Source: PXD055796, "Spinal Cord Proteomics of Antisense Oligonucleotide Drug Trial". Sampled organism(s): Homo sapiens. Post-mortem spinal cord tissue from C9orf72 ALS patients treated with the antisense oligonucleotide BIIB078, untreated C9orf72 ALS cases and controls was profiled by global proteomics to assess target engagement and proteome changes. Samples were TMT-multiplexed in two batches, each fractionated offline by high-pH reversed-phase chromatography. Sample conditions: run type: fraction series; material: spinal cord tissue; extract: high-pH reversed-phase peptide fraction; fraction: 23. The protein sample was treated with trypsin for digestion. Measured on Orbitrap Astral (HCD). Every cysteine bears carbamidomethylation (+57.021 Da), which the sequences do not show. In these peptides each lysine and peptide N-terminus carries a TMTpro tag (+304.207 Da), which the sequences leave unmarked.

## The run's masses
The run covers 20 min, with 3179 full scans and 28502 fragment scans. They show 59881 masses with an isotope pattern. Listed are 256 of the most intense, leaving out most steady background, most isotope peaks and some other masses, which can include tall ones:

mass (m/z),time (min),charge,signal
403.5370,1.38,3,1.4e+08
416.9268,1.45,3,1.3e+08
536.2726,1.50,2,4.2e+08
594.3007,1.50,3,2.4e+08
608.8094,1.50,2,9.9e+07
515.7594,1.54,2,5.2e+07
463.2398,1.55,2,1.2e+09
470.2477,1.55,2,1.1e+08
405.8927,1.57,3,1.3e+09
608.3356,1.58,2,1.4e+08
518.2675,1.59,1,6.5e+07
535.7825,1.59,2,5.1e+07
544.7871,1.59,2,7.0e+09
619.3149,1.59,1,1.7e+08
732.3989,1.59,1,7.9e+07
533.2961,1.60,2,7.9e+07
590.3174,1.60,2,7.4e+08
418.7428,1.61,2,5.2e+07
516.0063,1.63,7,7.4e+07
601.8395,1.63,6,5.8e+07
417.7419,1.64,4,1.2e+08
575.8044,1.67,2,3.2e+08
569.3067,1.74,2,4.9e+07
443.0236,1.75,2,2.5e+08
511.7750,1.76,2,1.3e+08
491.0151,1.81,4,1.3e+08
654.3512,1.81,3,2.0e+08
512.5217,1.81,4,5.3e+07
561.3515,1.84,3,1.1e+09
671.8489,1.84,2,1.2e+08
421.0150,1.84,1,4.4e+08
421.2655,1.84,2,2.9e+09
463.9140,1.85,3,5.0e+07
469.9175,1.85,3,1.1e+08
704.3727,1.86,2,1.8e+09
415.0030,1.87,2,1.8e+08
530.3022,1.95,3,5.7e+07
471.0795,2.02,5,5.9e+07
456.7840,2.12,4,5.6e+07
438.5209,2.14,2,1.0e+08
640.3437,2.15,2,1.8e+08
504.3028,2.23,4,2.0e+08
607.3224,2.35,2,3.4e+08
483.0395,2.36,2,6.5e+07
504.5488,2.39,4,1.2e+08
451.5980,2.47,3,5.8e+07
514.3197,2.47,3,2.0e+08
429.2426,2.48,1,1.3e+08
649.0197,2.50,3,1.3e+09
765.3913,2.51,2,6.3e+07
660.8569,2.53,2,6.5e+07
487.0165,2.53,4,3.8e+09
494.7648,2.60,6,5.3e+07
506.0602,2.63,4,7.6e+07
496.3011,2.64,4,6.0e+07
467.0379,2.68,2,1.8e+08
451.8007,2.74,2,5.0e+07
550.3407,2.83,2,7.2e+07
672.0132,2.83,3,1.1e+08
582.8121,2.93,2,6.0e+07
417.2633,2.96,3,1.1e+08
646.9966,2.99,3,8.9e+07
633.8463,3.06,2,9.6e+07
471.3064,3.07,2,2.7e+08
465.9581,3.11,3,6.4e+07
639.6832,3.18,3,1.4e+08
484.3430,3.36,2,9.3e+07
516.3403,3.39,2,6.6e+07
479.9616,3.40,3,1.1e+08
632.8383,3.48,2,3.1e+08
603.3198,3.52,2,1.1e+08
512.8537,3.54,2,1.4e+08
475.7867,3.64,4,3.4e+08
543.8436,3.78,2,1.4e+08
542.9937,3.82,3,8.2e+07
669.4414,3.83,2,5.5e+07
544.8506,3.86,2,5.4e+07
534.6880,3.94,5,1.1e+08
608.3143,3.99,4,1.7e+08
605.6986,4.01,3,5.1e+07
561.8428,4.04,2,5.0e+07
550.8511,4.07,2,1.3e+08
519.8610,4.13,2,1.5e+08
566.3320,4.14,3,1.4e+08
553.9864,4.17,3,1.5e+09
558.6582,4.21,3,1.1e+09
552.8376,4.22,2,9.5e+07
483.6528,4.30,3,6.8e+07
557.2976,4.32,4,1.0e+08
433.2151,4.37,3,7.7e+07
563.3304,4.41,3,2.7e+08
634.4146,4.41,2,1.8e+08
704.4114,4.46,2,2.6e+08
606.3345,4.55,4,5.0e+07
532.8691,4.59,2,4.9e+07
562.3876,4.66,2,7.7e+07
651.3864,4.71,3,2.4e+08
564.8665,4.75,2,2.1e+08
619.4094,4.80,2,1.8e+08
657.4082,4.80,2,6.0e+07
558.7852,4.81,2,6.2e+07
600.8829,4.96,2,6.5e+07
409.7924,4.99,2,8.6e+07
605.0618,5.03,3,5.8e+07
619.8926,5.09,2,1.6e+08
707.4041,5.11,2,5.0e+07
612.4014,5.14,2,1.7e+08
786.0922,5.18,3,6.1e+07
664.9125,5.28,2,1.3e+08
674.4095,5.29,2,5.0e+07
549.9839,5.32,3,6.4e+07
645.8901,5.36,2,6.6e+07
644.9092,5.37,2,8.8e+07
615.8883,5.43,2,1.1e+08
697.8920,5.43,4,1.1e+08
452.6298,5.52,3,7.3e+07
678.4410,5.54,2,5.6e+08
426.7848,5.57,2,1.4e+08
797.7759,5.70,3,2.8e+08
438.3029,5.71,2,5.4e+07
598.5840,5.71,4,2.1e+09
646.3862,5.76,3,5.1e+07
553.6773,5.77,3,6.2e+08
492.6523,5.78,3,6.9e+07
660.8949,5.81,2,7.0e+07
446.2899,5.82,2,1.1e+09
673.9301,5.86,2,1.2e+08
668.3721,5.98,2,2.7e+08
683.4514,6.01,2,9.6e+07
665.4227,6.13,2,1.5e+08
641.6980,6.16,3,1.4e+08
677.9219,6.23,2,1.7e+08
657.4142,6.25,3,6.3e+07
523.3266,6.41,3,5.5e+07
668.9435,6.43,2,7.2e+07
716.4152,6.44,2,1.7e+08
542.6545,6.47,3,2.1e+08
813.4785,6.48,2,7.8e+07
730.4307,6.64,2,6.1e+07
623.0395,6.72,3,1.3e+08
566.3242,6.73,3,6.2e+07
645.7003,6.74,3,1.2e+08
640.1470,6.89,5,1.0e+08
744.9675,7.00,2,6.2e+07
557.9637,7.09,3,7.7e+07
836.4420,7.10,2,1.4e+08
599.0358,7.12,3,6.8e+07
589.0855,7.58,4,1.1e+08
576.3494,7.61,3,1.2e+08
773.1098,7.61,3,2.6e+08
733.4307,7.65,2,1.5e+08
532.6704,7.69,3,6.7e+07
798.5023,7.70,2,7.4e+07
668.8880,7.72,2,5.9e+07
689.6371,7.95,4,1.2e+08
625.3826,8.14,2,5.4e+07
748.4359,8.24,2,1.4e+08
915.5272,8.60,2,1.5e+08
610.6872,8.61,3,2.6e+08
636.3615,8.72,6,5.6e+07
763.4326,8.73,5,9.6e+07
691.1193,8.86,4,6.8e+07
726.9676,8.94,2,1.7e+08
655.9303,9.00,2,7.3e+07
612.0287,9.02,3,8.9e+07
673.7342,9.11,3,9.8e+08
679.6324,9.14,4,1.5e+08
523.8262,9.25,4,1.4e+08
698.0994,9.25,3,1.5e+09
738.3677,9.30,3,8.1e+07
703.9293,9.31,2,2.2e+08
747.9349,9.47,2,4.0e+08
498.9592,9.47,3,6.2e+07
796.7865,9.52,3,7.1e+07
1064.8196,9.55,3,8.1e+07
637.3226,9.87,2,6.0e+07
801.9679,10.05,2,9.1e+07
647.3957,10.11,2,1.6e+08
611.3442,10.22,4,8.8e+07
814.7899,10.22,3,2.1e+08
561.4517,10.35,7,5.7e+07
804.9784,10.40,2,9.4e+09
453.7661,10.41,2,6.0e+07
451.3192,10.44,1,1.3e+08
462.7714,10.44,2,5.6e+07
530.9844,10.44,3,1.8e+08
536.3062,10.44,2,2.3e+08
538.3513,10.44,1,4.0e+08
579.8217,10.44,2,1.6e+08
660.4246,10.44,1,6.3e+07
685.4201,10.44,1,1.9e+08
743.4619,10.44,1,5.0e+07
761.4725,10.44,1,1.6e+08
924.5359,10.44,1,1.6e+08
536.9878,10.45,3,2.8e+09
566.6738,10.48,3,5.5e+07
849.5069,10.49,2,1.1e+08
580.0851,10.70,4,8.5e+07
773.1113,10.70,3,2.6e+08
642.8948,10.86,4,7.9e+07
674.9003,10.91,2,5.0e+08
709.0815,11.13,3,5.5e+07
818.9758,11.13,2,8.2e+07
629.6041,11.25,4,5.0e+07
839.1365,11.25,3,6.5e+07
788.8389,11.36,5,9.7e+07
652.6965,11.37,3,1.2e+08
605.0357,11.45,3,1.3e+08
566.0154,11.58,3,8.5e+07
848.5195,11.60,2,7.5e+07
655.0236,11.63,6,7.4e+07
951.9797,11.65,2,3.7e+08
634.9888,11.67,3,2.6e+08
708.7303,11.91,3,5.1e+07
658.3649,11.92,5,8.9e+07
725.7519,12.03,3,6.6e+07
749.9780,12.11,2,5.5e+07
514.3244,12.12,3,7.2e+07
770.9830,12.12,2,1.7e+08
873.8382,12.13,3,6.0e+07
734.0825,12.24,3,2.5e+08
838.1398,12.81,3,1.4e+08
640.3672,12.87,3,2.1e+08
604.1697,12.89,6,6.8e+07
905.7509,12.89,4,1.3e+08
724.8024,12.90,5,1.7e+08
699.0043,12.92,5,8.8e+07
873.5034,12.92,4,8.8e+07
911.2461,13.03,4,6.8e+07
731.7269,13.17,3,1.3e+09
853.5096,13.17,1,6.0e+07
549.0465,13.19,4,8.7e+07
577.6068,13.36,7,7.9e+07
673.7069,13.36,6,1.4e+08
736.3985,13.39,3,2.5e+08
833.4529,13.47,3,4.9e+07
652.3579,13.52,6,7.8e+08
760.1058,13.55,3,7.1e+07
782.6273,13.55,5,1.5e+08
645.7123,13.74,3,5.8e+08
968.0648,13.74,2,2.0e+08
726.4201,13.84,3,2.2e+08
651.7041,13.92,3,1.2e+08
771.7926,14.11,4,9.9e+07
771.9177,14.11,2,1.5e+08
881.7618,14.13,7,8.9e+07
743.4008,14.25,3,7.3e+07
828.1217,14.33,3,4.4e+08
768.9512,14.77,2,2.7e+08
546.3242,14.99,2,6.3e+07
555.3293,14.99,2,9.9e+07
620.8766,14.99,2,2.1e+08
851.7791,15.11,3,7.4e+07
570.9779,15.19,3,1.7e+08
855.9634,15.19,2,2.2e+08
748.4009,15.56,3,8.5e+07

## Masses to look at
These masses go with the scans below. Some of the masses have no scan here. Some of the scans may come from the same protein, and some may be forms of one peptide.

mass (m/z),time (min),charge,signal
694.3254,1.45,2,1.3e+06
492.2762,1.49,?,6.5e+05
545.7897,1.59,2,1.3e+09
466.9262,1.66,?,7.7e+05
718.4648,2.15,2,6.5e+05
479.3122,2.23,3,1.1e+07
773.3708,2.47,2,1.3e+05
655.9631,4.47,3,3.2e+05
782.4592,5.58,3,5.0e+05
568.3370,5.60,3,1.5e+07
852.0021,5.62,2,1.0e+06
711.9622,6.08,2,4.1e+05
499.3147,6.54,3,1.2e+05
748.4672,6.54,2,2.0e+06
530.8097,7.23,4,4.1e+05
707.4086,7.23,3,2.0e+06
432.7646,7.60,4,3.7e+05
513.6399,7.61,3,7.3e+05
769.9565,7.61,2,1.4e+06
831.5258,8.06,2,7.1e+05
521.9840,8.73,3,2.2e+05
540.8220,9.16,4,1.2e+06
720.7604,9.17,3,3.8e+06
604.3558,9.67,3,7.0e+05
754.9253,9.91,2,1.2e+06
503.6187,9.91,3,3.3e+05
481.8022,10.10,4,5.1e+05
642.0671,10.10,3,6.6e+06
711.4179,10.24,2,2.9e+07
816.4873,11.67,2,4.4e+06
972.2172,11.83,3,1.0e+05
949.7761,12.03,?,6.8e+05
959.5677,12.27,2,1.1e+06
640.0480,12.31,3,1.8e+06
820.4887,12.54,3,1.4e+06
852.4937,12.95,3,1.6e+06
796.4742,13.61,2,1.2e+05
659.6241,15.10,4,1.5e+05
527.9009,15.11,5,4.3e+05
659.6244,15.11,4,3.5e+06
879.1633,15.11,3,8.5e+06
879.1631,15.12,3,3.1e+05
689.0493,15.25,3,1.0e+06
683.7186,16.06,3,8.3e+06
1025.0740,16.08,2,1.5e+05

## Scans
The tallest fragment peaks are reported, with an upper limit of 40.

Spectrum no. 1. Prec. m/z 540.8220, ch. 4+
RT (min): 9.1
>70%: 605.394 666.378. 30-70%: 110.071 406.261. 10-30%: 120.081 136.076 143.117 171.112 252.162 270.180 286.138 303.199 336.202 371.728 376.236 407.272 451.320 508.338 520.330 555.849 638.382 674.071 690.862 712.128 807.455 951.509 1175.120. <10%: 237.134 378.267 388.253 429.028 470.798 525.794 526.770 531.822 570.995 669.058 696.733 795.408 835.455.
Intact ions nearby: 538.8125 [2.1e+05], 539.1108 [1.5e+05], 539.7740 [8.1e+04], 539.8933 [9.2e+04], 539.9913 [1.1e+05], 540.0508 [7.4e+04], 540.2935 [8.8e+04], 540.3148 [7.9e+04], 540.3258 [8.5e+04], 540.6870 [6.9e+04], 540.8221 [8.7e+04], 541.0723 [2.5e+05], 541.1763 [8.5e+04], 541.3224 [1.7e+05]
Ion assignments: 110.071 = imm. H, 136.076 = imm. Y, 143.117 = int(LG-CO), 171.112 = int(LG), 237.134 = int(VH), 270.180 = int(VAV), 286.138 = int(LGD), 303.199 = y3^2, 336.202 = int(VVH), 371.728 = y4^2, 378.267 = a1, 406.261 = b1, 451.320 = y1, 470.798 = y6^2, 508.338 = y2, 520.330 = y7^2, 555.849 = y8^2, 605.394 = y3, 638.382 = a3, 666.378 = b3, 951.509 = b6
Sequence: TPYLGDVAVVVHPGK
Confidence: very strong

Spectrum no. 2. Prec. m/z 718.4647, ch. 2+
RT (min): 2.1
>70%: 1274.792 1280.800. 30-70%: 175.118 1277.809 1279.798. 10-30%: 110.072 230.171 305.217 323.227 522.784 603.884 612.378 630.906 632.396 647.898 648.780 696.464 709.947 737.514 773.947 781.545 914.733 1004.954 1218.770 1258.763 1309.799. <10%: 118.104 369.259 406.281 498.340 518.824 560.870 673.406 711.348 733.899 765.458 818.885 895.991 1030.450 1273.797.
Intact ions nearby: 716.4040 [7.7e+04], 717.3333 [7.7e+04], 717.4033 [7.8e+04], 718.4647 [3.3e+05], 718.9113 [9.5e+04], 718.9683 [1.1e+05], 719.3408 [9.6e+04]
Ion assignments: 175.118 = y1, 498.340 = y4, 612.378 = y5, 709.947 = precursor-NH3^2, 737.514 = b1
Sequence: KSNPIIR
Confidence: strong

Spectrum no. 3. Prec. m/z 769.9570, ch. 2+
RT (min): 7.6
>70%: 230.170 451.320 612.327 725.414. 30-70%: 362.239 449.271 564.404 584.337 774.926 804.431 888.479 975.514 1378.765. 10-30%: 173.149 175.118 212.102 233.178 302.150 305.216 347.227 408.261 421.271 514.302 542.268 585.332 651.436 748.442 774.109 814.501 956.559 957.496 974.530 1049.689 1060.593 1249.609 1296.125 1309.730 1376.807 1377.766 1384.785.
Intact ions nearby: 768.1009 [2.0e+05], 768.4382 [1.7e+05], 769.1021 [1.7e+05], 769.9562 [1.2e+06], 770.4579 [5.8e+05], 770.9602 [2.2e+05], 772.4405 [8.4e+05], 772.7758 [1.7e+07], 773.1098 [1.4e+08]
Ion assignments: 305.216 = whole tag, 362.239 = b1, 421.271 = a2, 449.271 = b2, 451.320 = y1, 564.404 = y2, 584.337 = a3, 612.327 = b3, 651.436 = y3, 725.414 = b4, 814.501 = y4, 888.479 = b5, 957.496 = b6-H2O, 975.514 = b6
Sequence: GSYLYSLK
Confidence: very strong

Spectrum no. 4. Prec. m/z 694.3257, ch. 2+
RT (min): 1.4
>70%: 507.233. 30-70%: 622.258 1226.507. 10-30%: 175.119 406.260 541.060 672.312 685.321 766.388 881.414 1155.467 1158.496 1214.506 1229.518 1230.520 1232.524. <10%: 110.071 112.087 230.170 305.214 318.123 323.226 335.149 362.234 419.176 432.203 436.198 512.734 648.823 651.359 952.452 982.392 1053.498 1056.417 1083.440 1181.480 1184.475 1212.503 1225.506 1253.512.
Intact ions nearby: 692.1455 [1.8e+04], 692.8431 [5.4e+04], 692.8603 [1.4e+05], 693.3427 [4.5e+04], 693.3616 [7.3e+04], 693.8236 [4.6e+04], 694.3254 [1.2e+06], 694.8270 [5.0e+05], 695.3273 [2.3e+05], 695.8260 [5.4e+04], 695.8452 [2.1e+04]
Ion assignments: 112.087 = imm. R-NH3, 175.119 = y1, 305.214 = whole tag, 318.123 = y2-NH3, 335.149 = y2, 406.260 = b1, 436.198 = y3, 507.233 = y4, 622.258 = y5, 651.359 = b4, 685.321 = precursor-H2O^2, 766.388 = b5, 881.414 = b6, 952.452 = b7, 982.392 = y9, 1053.498 = b8
Sequence: TTGSDDATCR
Confidence: very strong

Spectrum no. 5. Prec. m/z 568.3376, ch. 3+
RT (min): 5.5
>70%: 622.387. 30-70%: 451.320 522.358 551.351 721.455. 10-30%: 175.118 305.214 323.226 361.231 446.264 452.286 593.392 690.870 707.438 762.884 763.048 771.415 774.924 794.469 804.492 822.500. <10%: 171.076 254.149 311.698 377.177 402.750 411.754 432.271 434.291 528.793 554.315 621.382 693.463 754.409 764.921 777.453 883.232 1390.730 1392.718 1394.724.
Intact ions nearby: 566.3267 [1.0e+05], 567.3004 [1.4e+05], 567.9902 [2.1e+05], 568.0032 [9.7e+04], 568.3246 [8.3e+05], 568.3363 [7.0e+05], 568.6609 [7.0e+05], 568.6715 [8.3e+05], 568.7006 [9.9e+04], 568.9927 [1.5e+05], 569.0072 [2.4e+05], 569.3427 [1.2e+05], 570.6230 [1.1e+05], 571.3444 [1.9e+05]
Ion assignments: 305.214 = whole tag, 434.291 = y1-NH3, 451.320 = y1, 452.286 = b1, 522.358 = y2, 551.351 = b2, 593.392 = y3, 622.387 = b3, 693.463 = a4, 707.438 = y4, 721.455 = b4, 794.469 = y5, 804.492 = b5-H2O, 822.500 = b5
Sequence: FVAVTSSNAAK
Confidence: very strong

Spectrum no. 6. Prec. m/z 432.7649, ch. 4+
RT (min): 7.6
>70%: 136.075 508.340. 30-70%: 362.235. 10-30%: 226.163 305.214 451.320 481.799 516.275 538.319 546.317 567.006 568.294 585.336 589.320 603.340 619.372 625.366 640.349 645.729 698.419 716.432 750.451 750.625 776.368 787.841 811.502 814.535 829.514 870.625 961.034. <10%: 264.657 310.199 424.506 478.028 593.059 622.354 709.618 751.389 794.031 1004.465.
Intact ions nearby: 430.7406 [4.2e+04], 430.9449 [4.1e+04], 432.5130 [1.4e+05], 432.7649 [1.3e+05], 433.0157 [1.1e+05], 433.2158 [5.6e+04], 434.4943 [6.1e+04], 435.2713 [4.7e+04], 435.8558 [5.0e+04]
Ion assignments: 136.075 = imm. Y, 226.163 = y1^2, 305.214 = whole tag, 362.235 = b1, 451.320 = y1, 508.340 = y2, 546.317 = b3, 585.336 = b4-H2O, 603.340 = b4, 619.372 = y3-NH3, 698.419 = b5-H2O, 716.432 = b5, 811.502 = b6-H2O, 829.514 = b6
Sequence: GPSGLLVYQGK isolated at M+1
Confidence: very strong

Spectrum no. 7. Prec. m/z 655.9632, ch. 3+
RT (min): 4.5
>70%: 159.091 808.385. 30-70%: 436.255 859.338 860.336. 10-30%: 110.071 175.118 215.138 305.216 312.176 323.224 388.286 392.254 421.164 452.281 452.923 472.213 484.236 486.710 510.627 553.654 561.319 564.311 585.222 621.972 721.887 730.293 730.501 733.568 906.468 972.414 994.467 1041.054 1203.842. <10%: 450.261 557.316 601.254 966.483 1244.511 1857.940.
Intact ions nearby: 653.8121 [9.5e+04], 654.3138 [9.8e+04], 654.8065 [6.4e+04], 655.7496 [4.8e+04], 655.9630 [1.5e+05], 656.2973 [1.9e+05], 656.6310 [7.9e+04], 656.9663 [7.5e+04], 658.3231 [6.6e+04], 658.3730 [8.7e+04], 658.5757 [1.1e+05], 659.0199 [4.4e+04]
Ion assignments: 110.071 = imm. H, 159.091 = imm. W, 175.118 = y1, 305.216 = whole tag, 312.176 = y2, 421.164 = y6-H2O^2, 436.255 = b1, 472.213 = y3, 486.710 = y7^2, 564.311 = b2, 601.254 = y4, 730.293 = y5, 808.385 = b4, 859.338 = y6, 860.336 = y6 isotope, 972.414 = y7, 994.467 = b5
Sequence: MQEDWIEEECHR
Confidence: very strong

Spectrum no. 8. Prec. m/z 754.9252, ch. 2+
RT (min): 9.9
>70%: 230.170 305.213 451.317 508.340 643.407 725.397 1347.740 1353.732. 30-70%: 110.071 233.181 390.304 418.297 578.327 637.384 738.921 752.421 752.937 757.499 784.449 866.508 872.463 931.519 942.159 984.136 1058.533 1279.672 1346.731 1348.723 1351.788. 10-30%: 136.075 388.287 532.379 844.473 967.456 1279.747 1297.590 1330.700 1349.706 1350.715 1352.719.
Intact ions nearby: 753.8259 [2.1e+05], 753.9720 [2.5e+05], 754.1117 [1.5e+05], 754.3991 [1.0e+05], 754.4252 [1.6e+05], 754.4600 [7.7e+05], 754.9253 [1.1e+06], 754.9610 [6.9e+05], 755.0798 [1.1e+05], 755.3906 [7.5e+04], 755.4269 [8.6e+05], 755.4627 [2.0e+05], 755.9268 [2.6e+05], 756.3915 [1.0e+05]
Ion assignments: 305.213 = whole tag, 390.304 = a1, 418.297 = b1, 451.317 = y1, 508.340 = y2, 578.327 = b2, 637.384 = y3, 725.397 = b3, 784.449 = y4, 844.473 = a4, 872.463 = b4, 931.519 = y5, 1058.533 = b6
Sequence: LCFFEGK
Confidence: very strong

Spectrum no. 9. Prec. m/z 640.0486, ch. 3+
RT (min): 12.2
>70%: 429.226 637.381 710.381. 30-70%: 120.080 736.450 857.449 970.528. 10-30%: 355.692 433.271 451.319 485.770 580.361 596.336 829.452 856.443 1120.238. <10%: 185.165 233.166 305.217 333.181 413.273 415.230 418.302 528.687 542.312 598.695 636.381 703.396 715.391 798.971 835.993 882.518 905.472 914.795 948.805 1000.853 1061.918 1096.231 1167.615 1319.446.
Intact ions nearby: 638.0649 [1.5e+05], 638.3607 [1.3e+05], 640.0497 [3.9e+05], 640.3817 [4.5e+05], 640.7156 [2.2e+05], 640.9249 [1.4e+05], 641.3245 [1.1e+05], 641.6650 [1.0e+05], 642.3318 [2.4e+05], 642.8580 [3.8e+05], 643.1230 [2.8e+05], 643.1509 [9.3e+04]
Ion assignments: 120.080 = imm. F, 433.271 = b1, 451.319 = y1, 580.361 = y2, 596.336 = b2, 637.381 = y3, 710.381 = b3, 736.450 = y4, 829.452 = a4, 857.449 = b4, 970.528 = b5
Sequence: QYNFILVVGEK
Confidence: very strong

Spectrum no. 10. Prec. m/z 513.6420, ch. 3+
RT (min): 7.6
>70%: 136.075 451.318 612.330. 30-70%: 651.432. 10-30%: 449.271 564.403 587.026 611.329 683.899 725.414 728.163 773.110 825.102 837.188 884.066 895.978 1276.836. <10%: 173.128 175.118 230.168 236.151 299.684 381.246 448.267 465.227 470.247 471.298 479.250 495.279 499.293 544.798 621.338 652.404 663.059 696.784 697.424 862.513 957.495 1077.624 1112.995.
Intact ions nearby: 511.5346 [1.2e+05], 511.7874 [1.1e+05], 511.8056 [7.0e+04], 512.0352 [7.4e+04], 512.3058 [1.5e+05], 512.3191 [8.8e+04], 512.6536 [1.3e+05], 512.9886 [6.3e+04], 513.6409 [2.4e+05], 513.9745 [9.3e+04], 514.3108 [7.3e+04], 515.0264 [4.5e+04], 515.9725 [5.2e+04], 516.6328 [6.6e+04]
The same neutral mass as scan 3, at another charge and at about the same time. Shared peaks include that scan's b2, b3, b4, y1, y2 and y3.
Ion assignments: 136.075 = imm. Y, 449.271 = b2, 451.318 = y1, 564.403 = y2, 612.330 = b3, 651.432 = y3, 697.424 = a4, 725.414 = b4, 957.495 = b6-H2O
Sequence: GSYLYSLK
Confidence: very strong

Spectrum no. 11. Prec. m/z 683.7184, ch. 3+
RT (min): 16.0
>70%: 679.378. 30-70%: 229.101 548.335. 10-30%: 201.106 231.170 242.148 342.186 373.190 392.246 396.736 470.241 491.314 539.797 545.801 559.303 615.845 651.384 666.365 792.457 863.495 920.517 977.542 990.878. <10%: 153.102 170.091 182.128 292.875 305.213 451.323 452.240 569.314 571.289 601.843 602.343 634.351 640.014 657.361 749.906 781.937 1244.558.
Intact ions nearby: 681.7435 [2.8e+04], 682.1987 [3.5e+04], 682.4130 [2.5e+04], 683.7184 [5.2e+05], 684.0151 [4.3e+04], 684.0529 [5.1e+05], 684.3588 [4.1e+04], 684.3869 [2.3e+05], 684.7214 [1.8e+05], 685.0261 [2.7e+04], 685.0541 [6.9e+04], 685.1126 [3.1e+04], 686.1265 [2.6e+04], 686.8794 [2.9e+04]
Ion assignments: 201.106 = int(PM-CO), 229.101 = int(PM), 231.170 = y2, 242.148 = int(LQ), 305.213 = whole tag, 342.186 = int(PML), 373.190 = int(MLQ), 392.246 = b1, 470.241 = int(PMLQ), 491.314 = b2, 548.335 = b3, 569.314 = int(PMLQV), 651.384 = a4, 679.378 = b4, 792.457 = b5, 863.495 = b6, 920.517 = b7, 977.542 = b8
Sequence: SVGMIAGGTGITPMLQVI
Confidence: very strong

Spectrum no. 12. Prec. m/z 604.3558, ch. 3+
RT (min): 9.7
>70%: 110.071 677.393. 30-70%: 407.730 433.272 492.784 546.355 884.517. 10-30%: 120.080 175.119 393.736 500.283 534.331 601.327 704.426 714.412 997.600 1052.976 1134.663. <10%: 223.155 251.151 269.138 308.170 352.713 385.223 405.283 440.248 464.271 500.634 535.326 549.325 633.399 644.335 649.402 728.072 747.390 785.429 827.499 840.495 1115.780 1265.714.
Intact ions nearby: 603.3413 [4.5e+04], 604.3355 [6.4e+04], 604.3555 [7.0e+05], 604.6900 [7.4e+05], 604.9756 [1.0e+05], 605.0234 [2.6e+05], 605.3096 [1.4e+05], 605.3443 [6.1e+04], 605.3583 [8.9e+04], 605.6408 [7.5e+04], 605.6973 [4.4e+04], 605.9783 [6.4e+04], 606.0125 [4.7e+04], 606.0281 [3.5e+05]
Ion assignments: 110.071 = imm. H, 175.119 = y1, 223.155 = int(HL-CO), 251.151 = int(HL), 308.170 = int(HLG), 385.223 = y3-H2O, 405.283 = a1, 407.730 = b4^2, 433.272 = b1, 464.271 = b5^2, 492.784 = b6^2, 500.283 = y4, 546.355 = b2, 549.325 = b7^2, 601.327 = y5, 649.402 = a3, 677.393 = b3, 714.412 = y6, 827.499 = y7, 884.517 = y8, 997.600 = y9, 1134.663 = y10, 1265.714 = y11
Sequence: QLMHLGLLTPVER
Confidence: very strong

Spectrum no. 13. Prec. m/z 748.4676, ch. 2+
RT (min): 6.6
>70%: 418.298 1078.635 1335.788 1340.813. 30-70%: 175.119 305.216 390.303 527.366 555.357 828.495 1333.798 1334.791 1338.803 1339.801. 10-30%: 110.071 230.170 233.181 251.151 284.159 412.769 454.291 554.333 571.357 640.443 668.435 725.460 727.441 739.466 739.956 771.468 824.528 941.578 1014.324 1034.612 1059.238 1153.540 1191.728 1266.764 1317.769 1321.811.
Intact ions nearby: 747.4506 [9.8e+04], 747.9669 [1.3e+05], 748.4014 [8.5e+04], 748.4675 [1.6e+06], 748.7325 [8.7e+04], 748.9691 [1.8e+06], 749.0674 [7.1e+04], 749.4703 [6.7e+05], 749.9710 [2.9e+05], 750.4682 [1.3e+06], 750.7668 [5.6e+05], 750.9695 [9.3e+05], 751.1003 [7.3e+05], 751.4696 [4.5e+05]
Ion assignments: 110.071 = imm. H, 175.119 = y1, 251.151 = int(HL), 284.159 = int(PSV), 305.216 = whole tag, 390.303 = a1, 412.769 = b5^2, 418.298 = b1, 454.291 = b6-H2O^2, 527.366 = a2, 554.333 = y5-NH3, 555.357 = b2, 571.357 = y5, 640.443 = a3, 668.435 = b3, 725.460 = b4, 739.466 = precursor-H2O^2, 739.956 = precursor-NH3^2, 771.468 = y7, 824.528 = b5, 828.495 = y8, 941.578 = y9, 1078.635 = y10, 1321.811 = b10
Sequence: LHLGVTPSVIR
Confidence: very strong

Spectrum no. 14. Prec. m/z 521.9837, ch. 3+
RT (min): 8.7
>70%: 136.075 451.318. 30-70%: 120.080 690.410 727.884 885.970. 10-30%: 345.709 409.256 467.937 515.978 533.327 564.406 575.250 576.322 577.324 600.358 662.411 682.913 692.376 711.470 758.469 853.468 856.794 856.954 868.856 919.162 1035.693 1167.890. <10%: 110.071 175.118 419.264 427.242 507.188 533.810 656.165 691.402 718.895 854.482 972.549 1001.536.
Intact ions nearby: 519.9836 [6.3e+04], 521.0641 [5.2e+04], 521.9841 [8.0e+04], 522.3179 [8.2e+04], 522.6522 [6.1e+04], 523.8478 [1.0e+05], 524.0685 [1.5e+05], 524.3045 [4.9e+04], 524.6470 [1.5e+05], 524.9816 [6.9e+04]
Ion assignments: 120.080 = imm. F, 136.075 = imm. Y, 451.318 = y1, 515.978 = precursor-H2O^3, 564.406 = y2, 577.324 = b3, 662.411 = a4, 690.410 = b4, 711.470 = y3, 853.468 = b5
Sequence: QSGLYFIK
Confidence: very strong

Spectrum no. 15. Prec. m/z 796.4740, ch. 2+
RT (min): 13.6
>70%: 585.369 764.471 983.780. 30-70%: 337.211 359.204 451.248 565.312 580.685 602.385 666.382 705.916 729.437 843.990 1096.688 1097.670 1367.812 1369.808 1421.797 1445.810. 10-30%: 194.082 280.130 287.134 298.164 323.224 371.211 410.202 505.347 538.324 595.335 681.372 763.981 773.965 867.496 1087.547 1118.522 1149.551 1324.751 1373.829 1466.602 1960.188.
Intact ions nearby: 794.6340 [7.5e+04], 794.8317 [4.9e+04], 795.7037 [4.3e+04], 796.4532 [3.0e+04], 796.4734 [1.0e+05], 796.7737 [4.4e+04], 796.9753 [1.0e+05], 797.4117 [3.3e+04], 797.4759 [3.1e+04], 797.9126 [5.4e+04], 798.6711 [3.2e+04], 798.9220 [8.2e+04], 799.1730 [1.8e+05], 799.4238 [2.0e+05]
Ion assignments: 359.204 = y3, 585.369 = y5, 602.385 = b3-CH4SO, 666.382 = b3, 764.471 = precursor-CH4SO^2
Sequence: TM[+15.9949]LLLDILPSR
Confidence: strong

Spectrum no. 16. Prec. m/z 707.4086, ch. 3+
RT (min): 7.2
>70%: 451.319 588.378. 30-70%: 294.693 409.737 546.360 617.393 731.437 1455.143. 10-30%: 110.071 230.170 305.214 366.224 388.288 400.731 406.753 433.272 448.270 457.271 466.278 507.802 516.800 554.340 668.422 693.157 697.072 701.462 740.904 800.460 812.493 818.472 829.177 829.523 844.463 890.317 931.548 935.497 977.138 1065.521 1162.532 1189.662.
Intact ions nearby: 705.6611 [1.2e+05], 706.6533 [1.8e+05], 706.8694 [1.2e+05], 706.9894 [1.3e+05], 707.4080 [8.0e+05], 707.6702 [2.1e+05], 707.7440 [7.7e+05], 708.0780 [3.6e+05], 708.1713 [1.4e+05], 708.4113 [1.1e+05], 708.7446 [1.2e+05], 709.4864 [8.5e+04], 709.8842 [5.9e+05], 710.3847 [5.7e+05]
Ion assignments: 110.071 = imm. H, 294.693 = y2^2, 305.214 = whole tag, 406.753 = y4-NH3^2, 433.272 = b2, 451.319 = y1, 546.360 = b3, 588.378 = y2, 617.393 = b4, 701.462 = y3, 731.437 = b5, 800.460 = b6-H2O, 812.493 = y4-NH3, 818.472 = b6, 829.523 = y4, 931.548 = b7, 1189.662 = y7
Sequence: GAIANSLTCVQLHK
Confidence: very strong

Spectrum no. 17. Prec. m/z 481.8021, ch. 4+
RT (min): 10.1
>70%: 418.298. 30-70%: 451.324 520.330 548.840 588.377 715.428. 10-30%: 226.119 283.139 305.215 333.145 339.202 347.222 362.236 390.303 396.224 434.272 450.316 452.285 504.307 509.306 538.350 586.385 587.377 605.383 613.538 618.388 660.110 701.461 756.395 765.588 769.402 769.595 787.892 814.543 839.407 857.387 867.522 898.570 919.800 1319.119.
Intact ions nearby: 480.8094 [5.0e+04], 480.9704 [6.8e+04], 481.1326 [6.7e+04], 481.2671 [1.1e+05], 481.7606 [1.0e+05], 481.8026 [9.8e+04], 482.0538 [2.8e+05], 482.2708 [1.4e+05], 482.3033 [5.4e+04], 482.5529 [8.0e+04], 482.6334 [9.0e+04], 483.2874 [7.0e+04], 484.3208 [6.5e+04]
Ion assignments: 226.119 = int(PQ), 283.139 = int(GPQ), 305.215 = whole tag, 339.202 = int(PQL), 347.222 = y6^3, 390.303 = a1, 396.224 = int(LGPQ), 418.298 = b1, 451.324 = y1, 452.285 = int(PQLL), 520.330 = y6^2, 548.840 = y7^2, 586.385 = b3, 588.377 = y2, 605.383 = y8^2, 701.461 = y3, 715.428 = b4, 814.543 = y4, 867.522 = b6-H2O
Sequence: LPAELGPQLLHK
Confidence: very strong

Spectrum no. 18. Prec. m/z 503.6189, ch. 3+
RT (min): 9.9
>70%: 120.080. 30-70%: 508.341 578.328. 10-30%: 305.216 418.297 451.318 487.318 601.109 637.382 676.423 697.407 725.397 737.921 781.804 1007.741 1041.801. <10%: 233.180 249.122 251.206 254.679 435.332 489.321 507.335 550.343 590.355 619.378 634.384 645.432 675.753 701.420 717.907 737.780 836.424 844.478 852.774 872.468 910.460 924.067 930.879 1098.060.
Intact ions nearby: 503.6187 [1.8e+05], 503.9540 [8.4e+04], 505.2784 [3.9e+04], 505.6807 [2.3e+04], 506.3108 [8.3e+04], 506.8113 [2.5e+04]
Same neutral mass as scan 8, in a different charge state and at about the same time. Shared peaks include scan 8's b1, b2, b3, b4, y1, y2 and y3.
Ion assignments: 120.080 = imm. F, 254.679 = y2^2, 305.216 = whole tag, 418.297 = b1, 451.318 = y1, 508.341 = y2, 578.328 = b2, 619.378 = y3-H2O, 637.382 = y3, 697.407 = a3, 725.397 = b3, 872.468 = b4
Sequence: LCFFEGK
Confidence: very strong

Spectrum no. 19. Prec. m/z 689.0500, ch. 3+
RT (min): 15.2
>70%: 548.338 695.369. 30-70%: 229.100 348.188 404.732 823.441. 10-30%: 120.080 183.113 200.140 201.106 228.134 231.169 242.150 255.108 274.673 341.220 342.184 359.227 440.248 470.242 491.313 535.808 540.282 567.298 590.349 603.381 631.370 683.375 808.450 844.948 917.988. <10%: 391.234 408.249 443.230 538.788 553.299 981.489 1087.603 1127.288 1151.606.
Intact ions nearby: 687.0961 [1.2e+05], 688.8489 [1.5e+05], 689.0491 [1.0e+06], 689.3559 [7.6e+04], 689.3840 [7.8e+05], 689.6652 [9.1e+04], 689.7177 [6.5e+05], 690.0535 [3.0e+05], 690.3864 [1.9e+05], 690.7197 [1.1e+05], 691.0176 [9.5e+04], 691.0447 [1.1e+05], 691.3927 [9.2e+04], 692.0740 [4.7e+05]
Against scan 11, the neutral mass is about 15.99 Da heavier. The peaks in common include scan 11's b2, b3 and y2. Moved by the same mass: that scan's b4 to 695.369, b5 to 808.450.
Ion assignments: 231.169 = y2, 242.150 = int(IAG), 341.220 = y3-H2O, 342.184 = int(PML), 359.227 = y3, 443.230 = int(ITPM), 470.242 = int(PMLQ), 491.313 = b2, 548.338 = b3, 631.370 = b4-CH4SO, 683.375 = precursor-NH3^3, 695.369 = b4, 808.450 = b5, 1087.603 = b10-CH4SO, 1151.606 = b10
Sequence: SVGM[+15.9949]IAGGTGITPMLQVI
Confidence: strong

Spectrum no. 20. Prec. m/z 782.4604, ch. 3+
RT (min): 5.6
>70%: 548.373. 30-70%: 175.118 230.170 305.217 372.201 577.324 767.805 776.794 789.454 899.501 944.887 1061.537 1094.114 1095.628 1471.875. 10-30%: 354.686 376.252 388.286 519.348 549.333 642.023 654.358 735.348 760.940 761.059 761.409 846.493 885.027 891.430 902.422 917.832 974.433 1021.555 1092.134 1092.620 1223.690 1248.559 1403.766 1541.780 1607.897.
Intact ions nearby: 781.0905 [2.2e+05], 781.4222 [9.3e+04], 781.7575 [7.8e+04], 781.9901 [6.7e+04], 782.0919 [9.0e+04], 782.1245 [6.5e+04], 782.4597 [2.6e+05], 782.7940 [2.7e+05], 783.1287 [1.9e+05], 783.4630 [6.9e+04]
Ion assignments: 376.252 = b1, 519.348 = y4^2, 548.373 = y2, 549.333 = a3, 577.324 = b3, 761.409 = b5, 776.794 = precursor-NH3^3, 885.027 = y11^2, 899.501 = b12^2, 1021.555 = b7, 1471.875 = y8
Sequence: ANSPSLFGTEGKPK
Confidence: very strong

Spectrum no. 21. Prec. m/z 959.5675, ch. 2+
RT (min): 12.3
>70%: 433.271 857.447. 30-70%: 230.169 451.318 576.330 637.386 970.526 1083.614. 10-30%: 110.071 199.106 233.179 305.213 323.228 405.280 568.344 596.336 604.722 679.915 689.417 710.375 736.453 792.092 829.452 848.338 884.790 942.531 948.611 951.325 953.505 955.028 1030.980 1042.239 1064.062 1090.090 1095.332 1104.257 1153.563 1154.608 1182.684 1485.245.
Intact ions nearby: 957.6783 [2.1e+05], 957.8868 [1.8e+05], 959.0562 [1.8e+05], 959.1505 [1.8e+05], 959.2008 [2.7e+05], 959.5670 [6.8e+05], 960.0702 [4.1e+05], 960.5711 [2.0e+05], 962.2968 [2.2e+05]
The same neutral mass as scan 9, in a different charge state and at about the same time. Shared peaks include scan 9's b1, b2, b3, b4, b5, y1, y3 and y4.
Ion assignments: 305.213 = whole tag, 405.280 = a1, 433.271 = b1, 451.318 = y1, 568.344 = a2, 596.336 = b2, 637.386 = y3, 710.375 = b3, 736.453 = y4, 829.452 = a4, 857.447 = b4, 942.531 = a5, 948.611 = y6, 953.505 = b5-NH3, 970.526 = b5, 1083.614 = b6, 1182.684 = b7
Sequence: QYNFILVVGEK
Confidence: very strong

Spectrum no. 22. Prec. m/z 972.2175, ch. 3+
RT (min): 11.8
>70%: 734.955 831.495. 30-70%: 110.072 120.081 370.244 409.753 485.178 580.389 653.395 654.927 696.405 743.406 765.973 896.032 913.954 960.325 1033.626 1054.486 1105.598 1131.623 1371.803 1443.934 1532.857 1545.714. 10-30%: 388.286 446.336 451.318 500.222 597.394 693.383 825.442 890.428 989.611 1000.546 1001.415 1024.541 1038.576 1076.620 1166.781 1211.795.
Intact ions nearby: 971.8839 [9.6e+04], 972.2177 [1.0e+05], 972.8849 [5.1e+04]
Ion assignments: 110.072 = imm. H, 451.318 = y1, 485.178 = int(HSME), 597.394 = b5^2, 653.395 = y3, 693.383 = y4-NH3, 765.973 = b8^2, 825.442 = y5, 831.495 = b9^2, 896.032 = b10^2, 1024.541 = y7, 1443.934 = b7
Sequence: KLETLLHSMEVAQN[+0.9840]GMAK isolated at M+1
Confidence: weak

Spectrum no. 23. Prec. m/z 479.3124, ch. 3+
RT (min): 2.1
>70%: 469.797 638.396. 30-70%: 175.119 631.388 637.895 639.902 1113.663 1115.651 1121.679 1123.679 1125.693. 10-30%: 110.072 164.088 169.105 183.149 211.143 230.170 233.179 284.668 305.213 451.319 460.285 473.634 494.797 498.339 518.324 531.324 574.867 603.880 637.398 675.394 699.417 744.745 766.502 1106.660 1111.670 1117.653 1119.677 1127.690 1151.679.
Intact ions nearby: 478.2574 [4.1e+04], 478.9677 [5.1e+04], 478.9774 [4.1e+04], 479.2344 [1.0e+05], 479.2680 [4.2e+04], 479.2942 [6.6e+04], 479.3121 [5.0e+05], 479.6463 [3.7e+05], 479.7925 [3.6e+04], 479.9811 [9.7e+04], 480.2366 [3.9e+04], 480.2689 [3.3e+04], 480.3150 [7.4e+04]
Ion assignments: 175.119 = y1, 305.213 = whole tag, 469.797 = b3^2, 473.634 = precursor-NH3^3, 498.339 = y4, 518.324 = b4^2, 574.867 = b5^2, 699.417 = y6
Sequence: KSNPIIR
Confidence: strong

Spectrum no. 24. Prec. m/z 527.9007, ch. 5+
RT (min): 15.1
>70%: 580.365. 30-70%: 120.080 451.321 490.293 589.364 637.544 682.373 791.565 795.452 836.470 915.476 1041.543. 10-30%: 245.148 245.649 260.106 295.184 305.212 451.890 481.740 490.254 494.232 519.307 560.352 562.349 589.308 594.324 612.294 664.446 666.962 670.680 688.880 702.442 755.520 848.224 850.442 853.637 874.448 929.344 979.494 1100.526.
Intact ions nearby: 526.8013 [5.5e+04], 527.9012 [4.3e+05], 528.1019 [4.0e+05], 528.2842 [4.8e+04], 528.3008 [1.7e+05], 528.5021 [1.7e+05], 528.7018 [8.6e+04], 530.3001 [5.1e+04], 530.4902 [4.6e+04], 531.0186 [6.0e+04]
Ion assignments: 120.080 = imm. F, 260.106 = int(VC), 305.212 = whole tag, 451.321 = y1, 490.293 = b2, 494.232 = int(EHLN), 562.349 = y2-H2O, 580.365 = y2, 589.364 = b3, 702.442 = b4, 836.470 = y11^2, 915.476 = b13^2
Sequence: GQVLFDLVCEHLNLLEK
Confidence: strong

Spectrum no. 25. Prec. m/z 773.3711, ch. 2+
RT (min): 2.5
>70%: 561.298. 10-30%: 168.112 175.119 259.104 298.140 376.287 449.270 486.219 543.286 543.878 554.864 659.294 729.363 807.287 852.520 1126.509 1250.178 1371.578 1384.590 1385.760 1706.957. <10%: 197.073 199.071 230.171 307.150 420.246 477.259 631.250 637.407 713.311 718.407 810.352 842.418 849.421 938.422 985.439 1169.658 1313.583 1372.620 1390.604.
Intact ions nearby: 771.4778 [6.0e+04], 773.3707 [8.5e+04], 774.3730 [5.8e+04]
Ion assignments: 175.119 = y1, 420.246 = b1, 543.286 = y5-H2O, 561.298 = y5, 659.294 = y6-NH3, 729.363 = y7-H2O, 985.439 = b6, 1126.509 = y10
Sequence: DYSEADGLSER
Confidence: strong

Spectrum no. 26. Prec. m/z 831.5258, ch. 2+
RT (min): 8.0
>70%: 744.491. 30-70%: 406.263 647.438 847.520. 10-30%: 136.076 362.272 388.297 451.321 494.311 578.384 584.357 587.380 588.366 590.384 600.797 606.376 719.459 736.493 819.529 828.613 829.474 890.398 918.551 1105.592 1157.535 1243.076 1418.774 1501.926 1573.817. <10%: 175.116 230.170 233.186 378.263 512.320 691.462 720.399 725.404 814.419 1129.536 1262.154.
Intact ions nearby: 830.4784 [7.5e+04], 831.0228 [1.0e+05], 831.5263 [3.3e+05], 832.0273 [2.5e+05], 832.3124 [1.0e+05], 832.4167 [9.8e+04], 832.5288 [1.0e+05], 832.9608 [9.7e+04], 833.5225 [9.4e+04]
Ion assignments: 378.263 = a1, 406.263 = b1, 451.321 = y1, 578.384 = a3, 588.366 = b3-H2O, 606.376 = b3, 647.438 = y3, 691.462 = a4, 719.459 = b4, 744.491 = y4, 847.520 = b5, 918.551 = b6
Sequence: TLSLQAPPVK
Confidence: very strong

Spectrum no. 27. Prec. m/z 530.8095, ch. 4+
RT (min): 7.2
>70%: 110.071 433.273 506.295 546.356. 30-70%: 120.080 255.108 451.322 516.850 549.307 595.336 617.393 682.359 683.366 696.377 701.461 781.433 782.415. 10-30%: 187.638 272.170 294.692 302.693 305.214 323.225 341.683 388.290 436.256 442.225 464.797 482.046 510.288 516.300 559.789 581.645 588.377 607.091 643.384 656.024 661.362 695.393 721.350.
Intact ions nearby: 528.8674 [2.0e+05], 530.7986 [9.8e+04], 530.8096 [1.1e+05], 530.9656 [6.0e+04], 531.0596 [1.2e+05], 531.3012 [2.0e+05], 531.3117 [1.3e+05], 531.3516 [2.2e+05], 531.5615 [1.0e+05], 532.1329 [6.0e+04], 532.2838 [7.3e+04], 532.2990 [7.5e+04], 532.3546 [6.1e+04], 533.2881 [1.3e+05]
Same neutral mass as scan 16, in a different charge state and at about the same time. The peaks in common include scan 16's b2, b3, b4, y1, y2, y2^2 and y3.
Ion assignments: 110.071 = imm. H, 294.692 = y2^2, 305.214 = whole tag, 433.273 = b2, 451.322 = y1, 464.797 = y5^2, 546.356 = b3, 588.377 = y2, 595.336 = y7^2, 617.393 = b4, 695.393 = y9^2, 701.461 = y3
Sequence: GAIANSLTCVQLHK
Confidence: very strong

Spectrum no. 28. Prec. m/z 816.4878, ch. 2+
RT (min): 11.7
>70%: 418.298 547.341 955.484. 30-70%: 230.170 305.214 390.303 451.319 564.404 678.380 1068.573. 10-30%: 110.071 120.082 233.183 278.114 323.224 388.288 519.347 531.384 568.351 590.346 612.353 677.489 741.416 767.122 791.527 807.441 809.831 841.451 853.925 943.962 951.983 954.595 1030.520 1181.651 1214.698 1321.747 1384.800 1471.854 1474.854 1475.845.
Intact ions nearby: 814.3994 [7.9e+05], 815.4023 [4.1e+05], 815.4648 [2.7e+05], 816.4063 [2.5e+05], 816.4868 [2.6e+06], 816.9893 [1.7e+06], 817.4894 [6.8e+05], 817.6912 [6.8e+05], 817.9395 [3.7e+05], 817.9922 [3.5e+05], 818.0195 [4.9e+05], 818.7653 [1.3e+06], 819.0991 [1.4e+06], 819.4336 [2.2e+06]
Ion assignments: 278.114 = int(YN), 305.214 = whole tag, 390.303 = a1, 418.298 = b1, 451.319 = y1, 519.347 = a2, 547.341 = b2, 564.404 = y2, 677.489 = y3, 678.380 = b3, 791.527 = y4, 841.451 = b4, 954.595 = y5, 955.484 = b5, 1068.573 = b6, 1181.651 = b7
Sequence: LEMYNILK
Confidence: very strong

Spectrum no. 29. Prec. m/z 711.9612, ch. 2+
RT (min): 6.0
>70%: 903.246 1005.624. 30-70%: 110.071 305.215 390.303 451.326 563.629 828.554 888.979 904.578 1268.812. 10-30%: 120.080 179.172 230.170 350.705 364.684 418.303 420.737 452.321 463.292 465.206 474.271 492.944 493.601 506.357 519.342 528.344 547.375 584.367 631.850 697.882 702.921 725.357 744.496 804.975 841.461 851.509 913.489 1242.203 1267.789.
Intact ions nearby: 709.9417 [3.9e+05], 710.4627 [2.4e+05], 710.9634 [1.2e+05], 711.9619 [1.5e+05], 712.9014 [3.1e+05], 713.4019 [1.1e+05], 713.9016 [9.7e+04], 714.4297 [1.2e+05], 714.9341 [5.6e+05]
Ion assignments: 305.215 = whole tag, 390.303 = a1, 418.303 = b1, 451.326 = y1, 519.342 = b2, 904.578 = y6, 1005.624 = y7
Sequence: ITGPVTVK
Confidence: strong

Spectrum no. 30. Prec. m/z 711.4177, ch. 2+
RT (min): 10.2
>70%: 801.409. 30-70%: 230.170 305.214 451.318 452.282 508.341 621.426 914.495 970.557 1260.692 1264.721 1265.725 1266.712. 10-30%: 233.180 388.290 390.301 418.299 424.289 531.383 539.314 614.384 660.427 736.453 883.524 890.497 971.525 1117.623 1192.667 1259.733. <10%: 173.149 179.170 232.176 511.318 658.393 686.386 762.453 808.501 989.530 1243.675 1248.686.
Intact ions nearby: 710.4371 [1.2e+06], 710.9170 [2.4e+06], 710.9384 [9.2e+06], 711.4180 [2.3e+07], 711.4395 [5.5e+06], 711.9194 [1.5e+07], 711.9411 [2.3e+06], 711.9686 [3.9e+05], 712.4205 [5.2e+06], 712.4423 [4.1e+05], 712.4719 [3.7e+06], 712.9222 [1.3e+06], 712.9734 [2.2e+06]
Ion assignments: 305.214 = whole tag, 424.289 = a1, 451.318 = y1, 452.282 = b1, 508.341 = y2, 511.318 = a2, 539.314 = b2, 621.426 = y3, 658.393 = a3, 686.386 = b3, 736.453 = y4, 801.409 = b4, 883.524 = y5, 914.495 = b5, 970.557 = y6, 971.525 = b6
Sequence: FSFDLGK
Confidence: very strong

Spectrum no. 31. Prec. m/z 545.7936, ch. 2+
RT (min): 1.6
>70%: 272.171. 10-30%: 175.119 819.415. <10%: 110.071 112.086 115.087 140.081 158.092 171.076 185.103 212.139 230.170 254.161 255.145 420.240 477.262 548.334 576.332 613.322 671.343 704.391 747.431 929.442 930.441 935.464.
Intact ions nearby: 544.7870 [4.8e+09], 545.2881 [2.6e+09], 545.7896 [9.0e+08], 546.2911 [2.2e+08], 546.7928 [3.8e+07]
Ion assignments: 112.086 = imm. R-NH3, 158.092 = y1-NH3, 175.119 = y1, 254.161 = y2-H2O, 255.145 = y2-NH3, 272.171 = y2, 420.240 = b1, 477.262 = b2, 548.334 = a3, 576.332 = b3, 671.343 = y6, 704.391 = b4, 819.415 = b5
Sequence: DGVQDPR
Confidence: very strong

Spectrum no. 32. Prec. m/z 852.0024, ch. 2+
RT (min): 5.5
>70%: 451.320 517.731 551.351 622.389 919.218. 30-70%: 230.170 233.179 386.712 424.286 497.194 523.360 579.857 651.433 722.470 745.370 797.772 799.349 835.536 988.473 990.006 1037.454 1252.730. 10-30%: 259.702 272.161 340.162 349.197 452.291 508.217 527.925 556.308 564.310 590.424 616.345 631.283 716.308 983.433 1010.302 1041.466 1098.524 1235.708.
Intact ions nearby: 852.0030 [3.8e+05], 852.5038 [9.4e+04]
Same neutral mass as scan 5, in a different charge state and at about the same time. The peaks in common include scan 5's b1, b2, b3 and y1.
Ion assignments: 272.161 = int(AVT), 424.286 = a1, 451.320 = y1, 452.291 = b1, 523.360 = a2, 551.351 = b2, 622.389 = b3
Sequence: FVAVTSSNAAK
Confidence: strong

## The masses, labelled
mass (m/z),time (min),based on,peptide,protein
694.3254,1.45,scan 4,TTGSDDATCR,GNB2
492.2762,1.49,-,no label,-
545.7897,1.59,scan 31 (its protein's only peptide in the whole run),DGVQDPR,PGRMC1 (rests on one peptide)
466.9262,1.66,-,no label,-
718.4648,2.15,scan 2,KSNPIIR,CYB5R3
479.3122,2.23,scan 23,KSNPIIR,CYB5R3
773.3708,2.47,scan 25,DYSEADGLSER,EPB41L1
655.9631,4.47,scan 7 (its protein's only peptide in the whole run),MQEDWIEEECHR,SNPH (rests on one peptide)
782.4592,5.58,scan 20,ANSPSLFGTEGKPK,SH3KBP1
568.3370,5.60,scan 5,FVAVTSSNAAK,DPYSL5
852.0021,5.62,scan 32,FVAVTSSNAAK,DPYSL5
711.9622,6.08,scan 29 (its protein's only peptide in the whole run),ITGPVTVK,OLFM3 (rests on one peptide)
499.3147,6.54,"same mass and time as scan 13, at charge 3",LHLGVTPSVIR,TPP1
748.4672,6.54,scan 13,LHLGVTPSVIR,TPP1
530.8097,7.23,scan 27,GAIANSLTCVQLHK,DIP2C
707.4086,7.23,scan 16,GAIANSLTCVQLHK,DIP2C
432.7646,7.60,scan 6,GPSGLLVYQGK isolated at M+1,CYB5R3
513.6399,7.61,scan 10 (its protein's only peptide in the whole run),GSYLYSLK,FA2H (rests on one peptide)
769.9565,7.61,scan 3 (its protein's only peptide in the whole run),GSYLYSLK,FA2H (rests on one peptide)
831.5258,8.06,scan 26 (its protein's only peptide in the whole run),TLSLQAPPVK,RASA4 (or a close relative) (rests on one peptide)
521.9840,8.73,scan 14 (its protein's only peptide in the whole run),QSGLYFIK,FGG (rests on one peptide)
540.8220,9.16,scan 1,TPYLGDVAVVVHPGK,DPYSL5
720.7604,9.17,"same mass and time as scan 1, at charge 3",TPYLGDVAVVVHPGK,DPYSL5
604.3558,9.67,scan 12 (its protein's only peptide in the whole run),QLMHLGLLTPVER,DENND4C (rests on one peptide)
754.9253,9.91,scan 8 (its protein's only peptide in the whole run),LCFFEGK,MAP4 (rests on one peptide)
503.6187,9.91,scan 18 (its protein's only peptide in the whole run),LCFFEGK,MAP4 (rests on one peptide)
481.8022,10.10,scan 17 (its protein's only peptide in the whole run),LPAELGPQLLHK,COMMD8 (rests on one peptide)
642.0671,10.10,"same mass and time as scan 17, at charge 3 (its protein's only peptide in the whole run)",LPAELGPQLLHK,COMMD8 (rests on one peptide)
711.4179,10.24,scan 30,FSFDLGK,FKBP4
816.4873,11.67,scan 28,LEMYNILK,TARS1
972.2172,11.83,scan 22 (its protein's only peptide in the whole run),KLETLLHSMEVAQN[+0.9840]GMAK isolated at M+1 (only a guess),"SNPH, if the peptide is right (rests on one peptide)"
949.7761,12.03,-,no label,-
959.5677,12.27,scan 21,QYNFILVVGEK,TARS1 (or a close relative)
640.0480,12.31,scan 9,QYNFILVVGEK,TARS1 (or a close relative)
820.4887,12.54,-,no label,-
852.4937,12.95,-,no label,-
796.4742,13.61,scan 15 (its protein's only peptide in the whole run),TM[+15.9949]LLLDILPSR,CRADD (rests on one peptide)
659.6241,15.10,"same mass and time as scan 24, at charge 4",GQVLFDLVCEHLNLLEK,EPB41L1
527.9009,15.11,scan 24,GQVLFDLVCEHLNLLEK,EPB41L1
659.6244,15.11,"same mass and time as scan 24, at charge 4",GQVLFDLVCEHLNLLEK,EPB41L1
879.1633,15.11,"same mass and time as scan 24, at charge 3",GQVLFDLVCEHLNLLEK,EPB41L1
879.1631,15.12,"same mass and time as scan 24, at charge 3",GQVLFDLVCEHLNLLEK,EPB41L1
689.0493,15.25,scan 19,SVGM[+15.9949]IAGGTGITPMLQVI,CYB5R3
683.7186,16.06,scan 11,SVGMIAGGTGITPMLQVI,CYB5R3
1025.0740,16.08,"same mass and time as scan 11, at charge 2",SVGMIAGGTGITPMLQVI,CYB5R3

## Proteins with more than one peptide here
- Scans 1, 5 and 32: 2 peptides of Dihydropyrimidinase-related protein 5 (DPYSL5, Q9BPU6). These scans cover residues 373-383 and 490-504 of its 564 residues.
- Scans 2, 6, 11, 19 and 23: 3 peptides of NADH-cytochrome b5 reductase 3 (CYB5R3, P00387). These scans cover residues 144-154, 164-170 and 174-191 of its 301 residues.
- Scans 9, 21 and 28: 2 peptides of Threonine--tRNA ligase 1, cytoplasmic (TARS1, P26639). These scans cover residues 58-65 and 669-679 of its 723 residues. 1 of the peptides could also come from a close relative.
- Scans 24 and 25: 2 peptides of Band 4.1-like protein 1 (EPB41L1, Q9H4G0). These scans cover residues 67-77 and 119-135 of its 881 residues.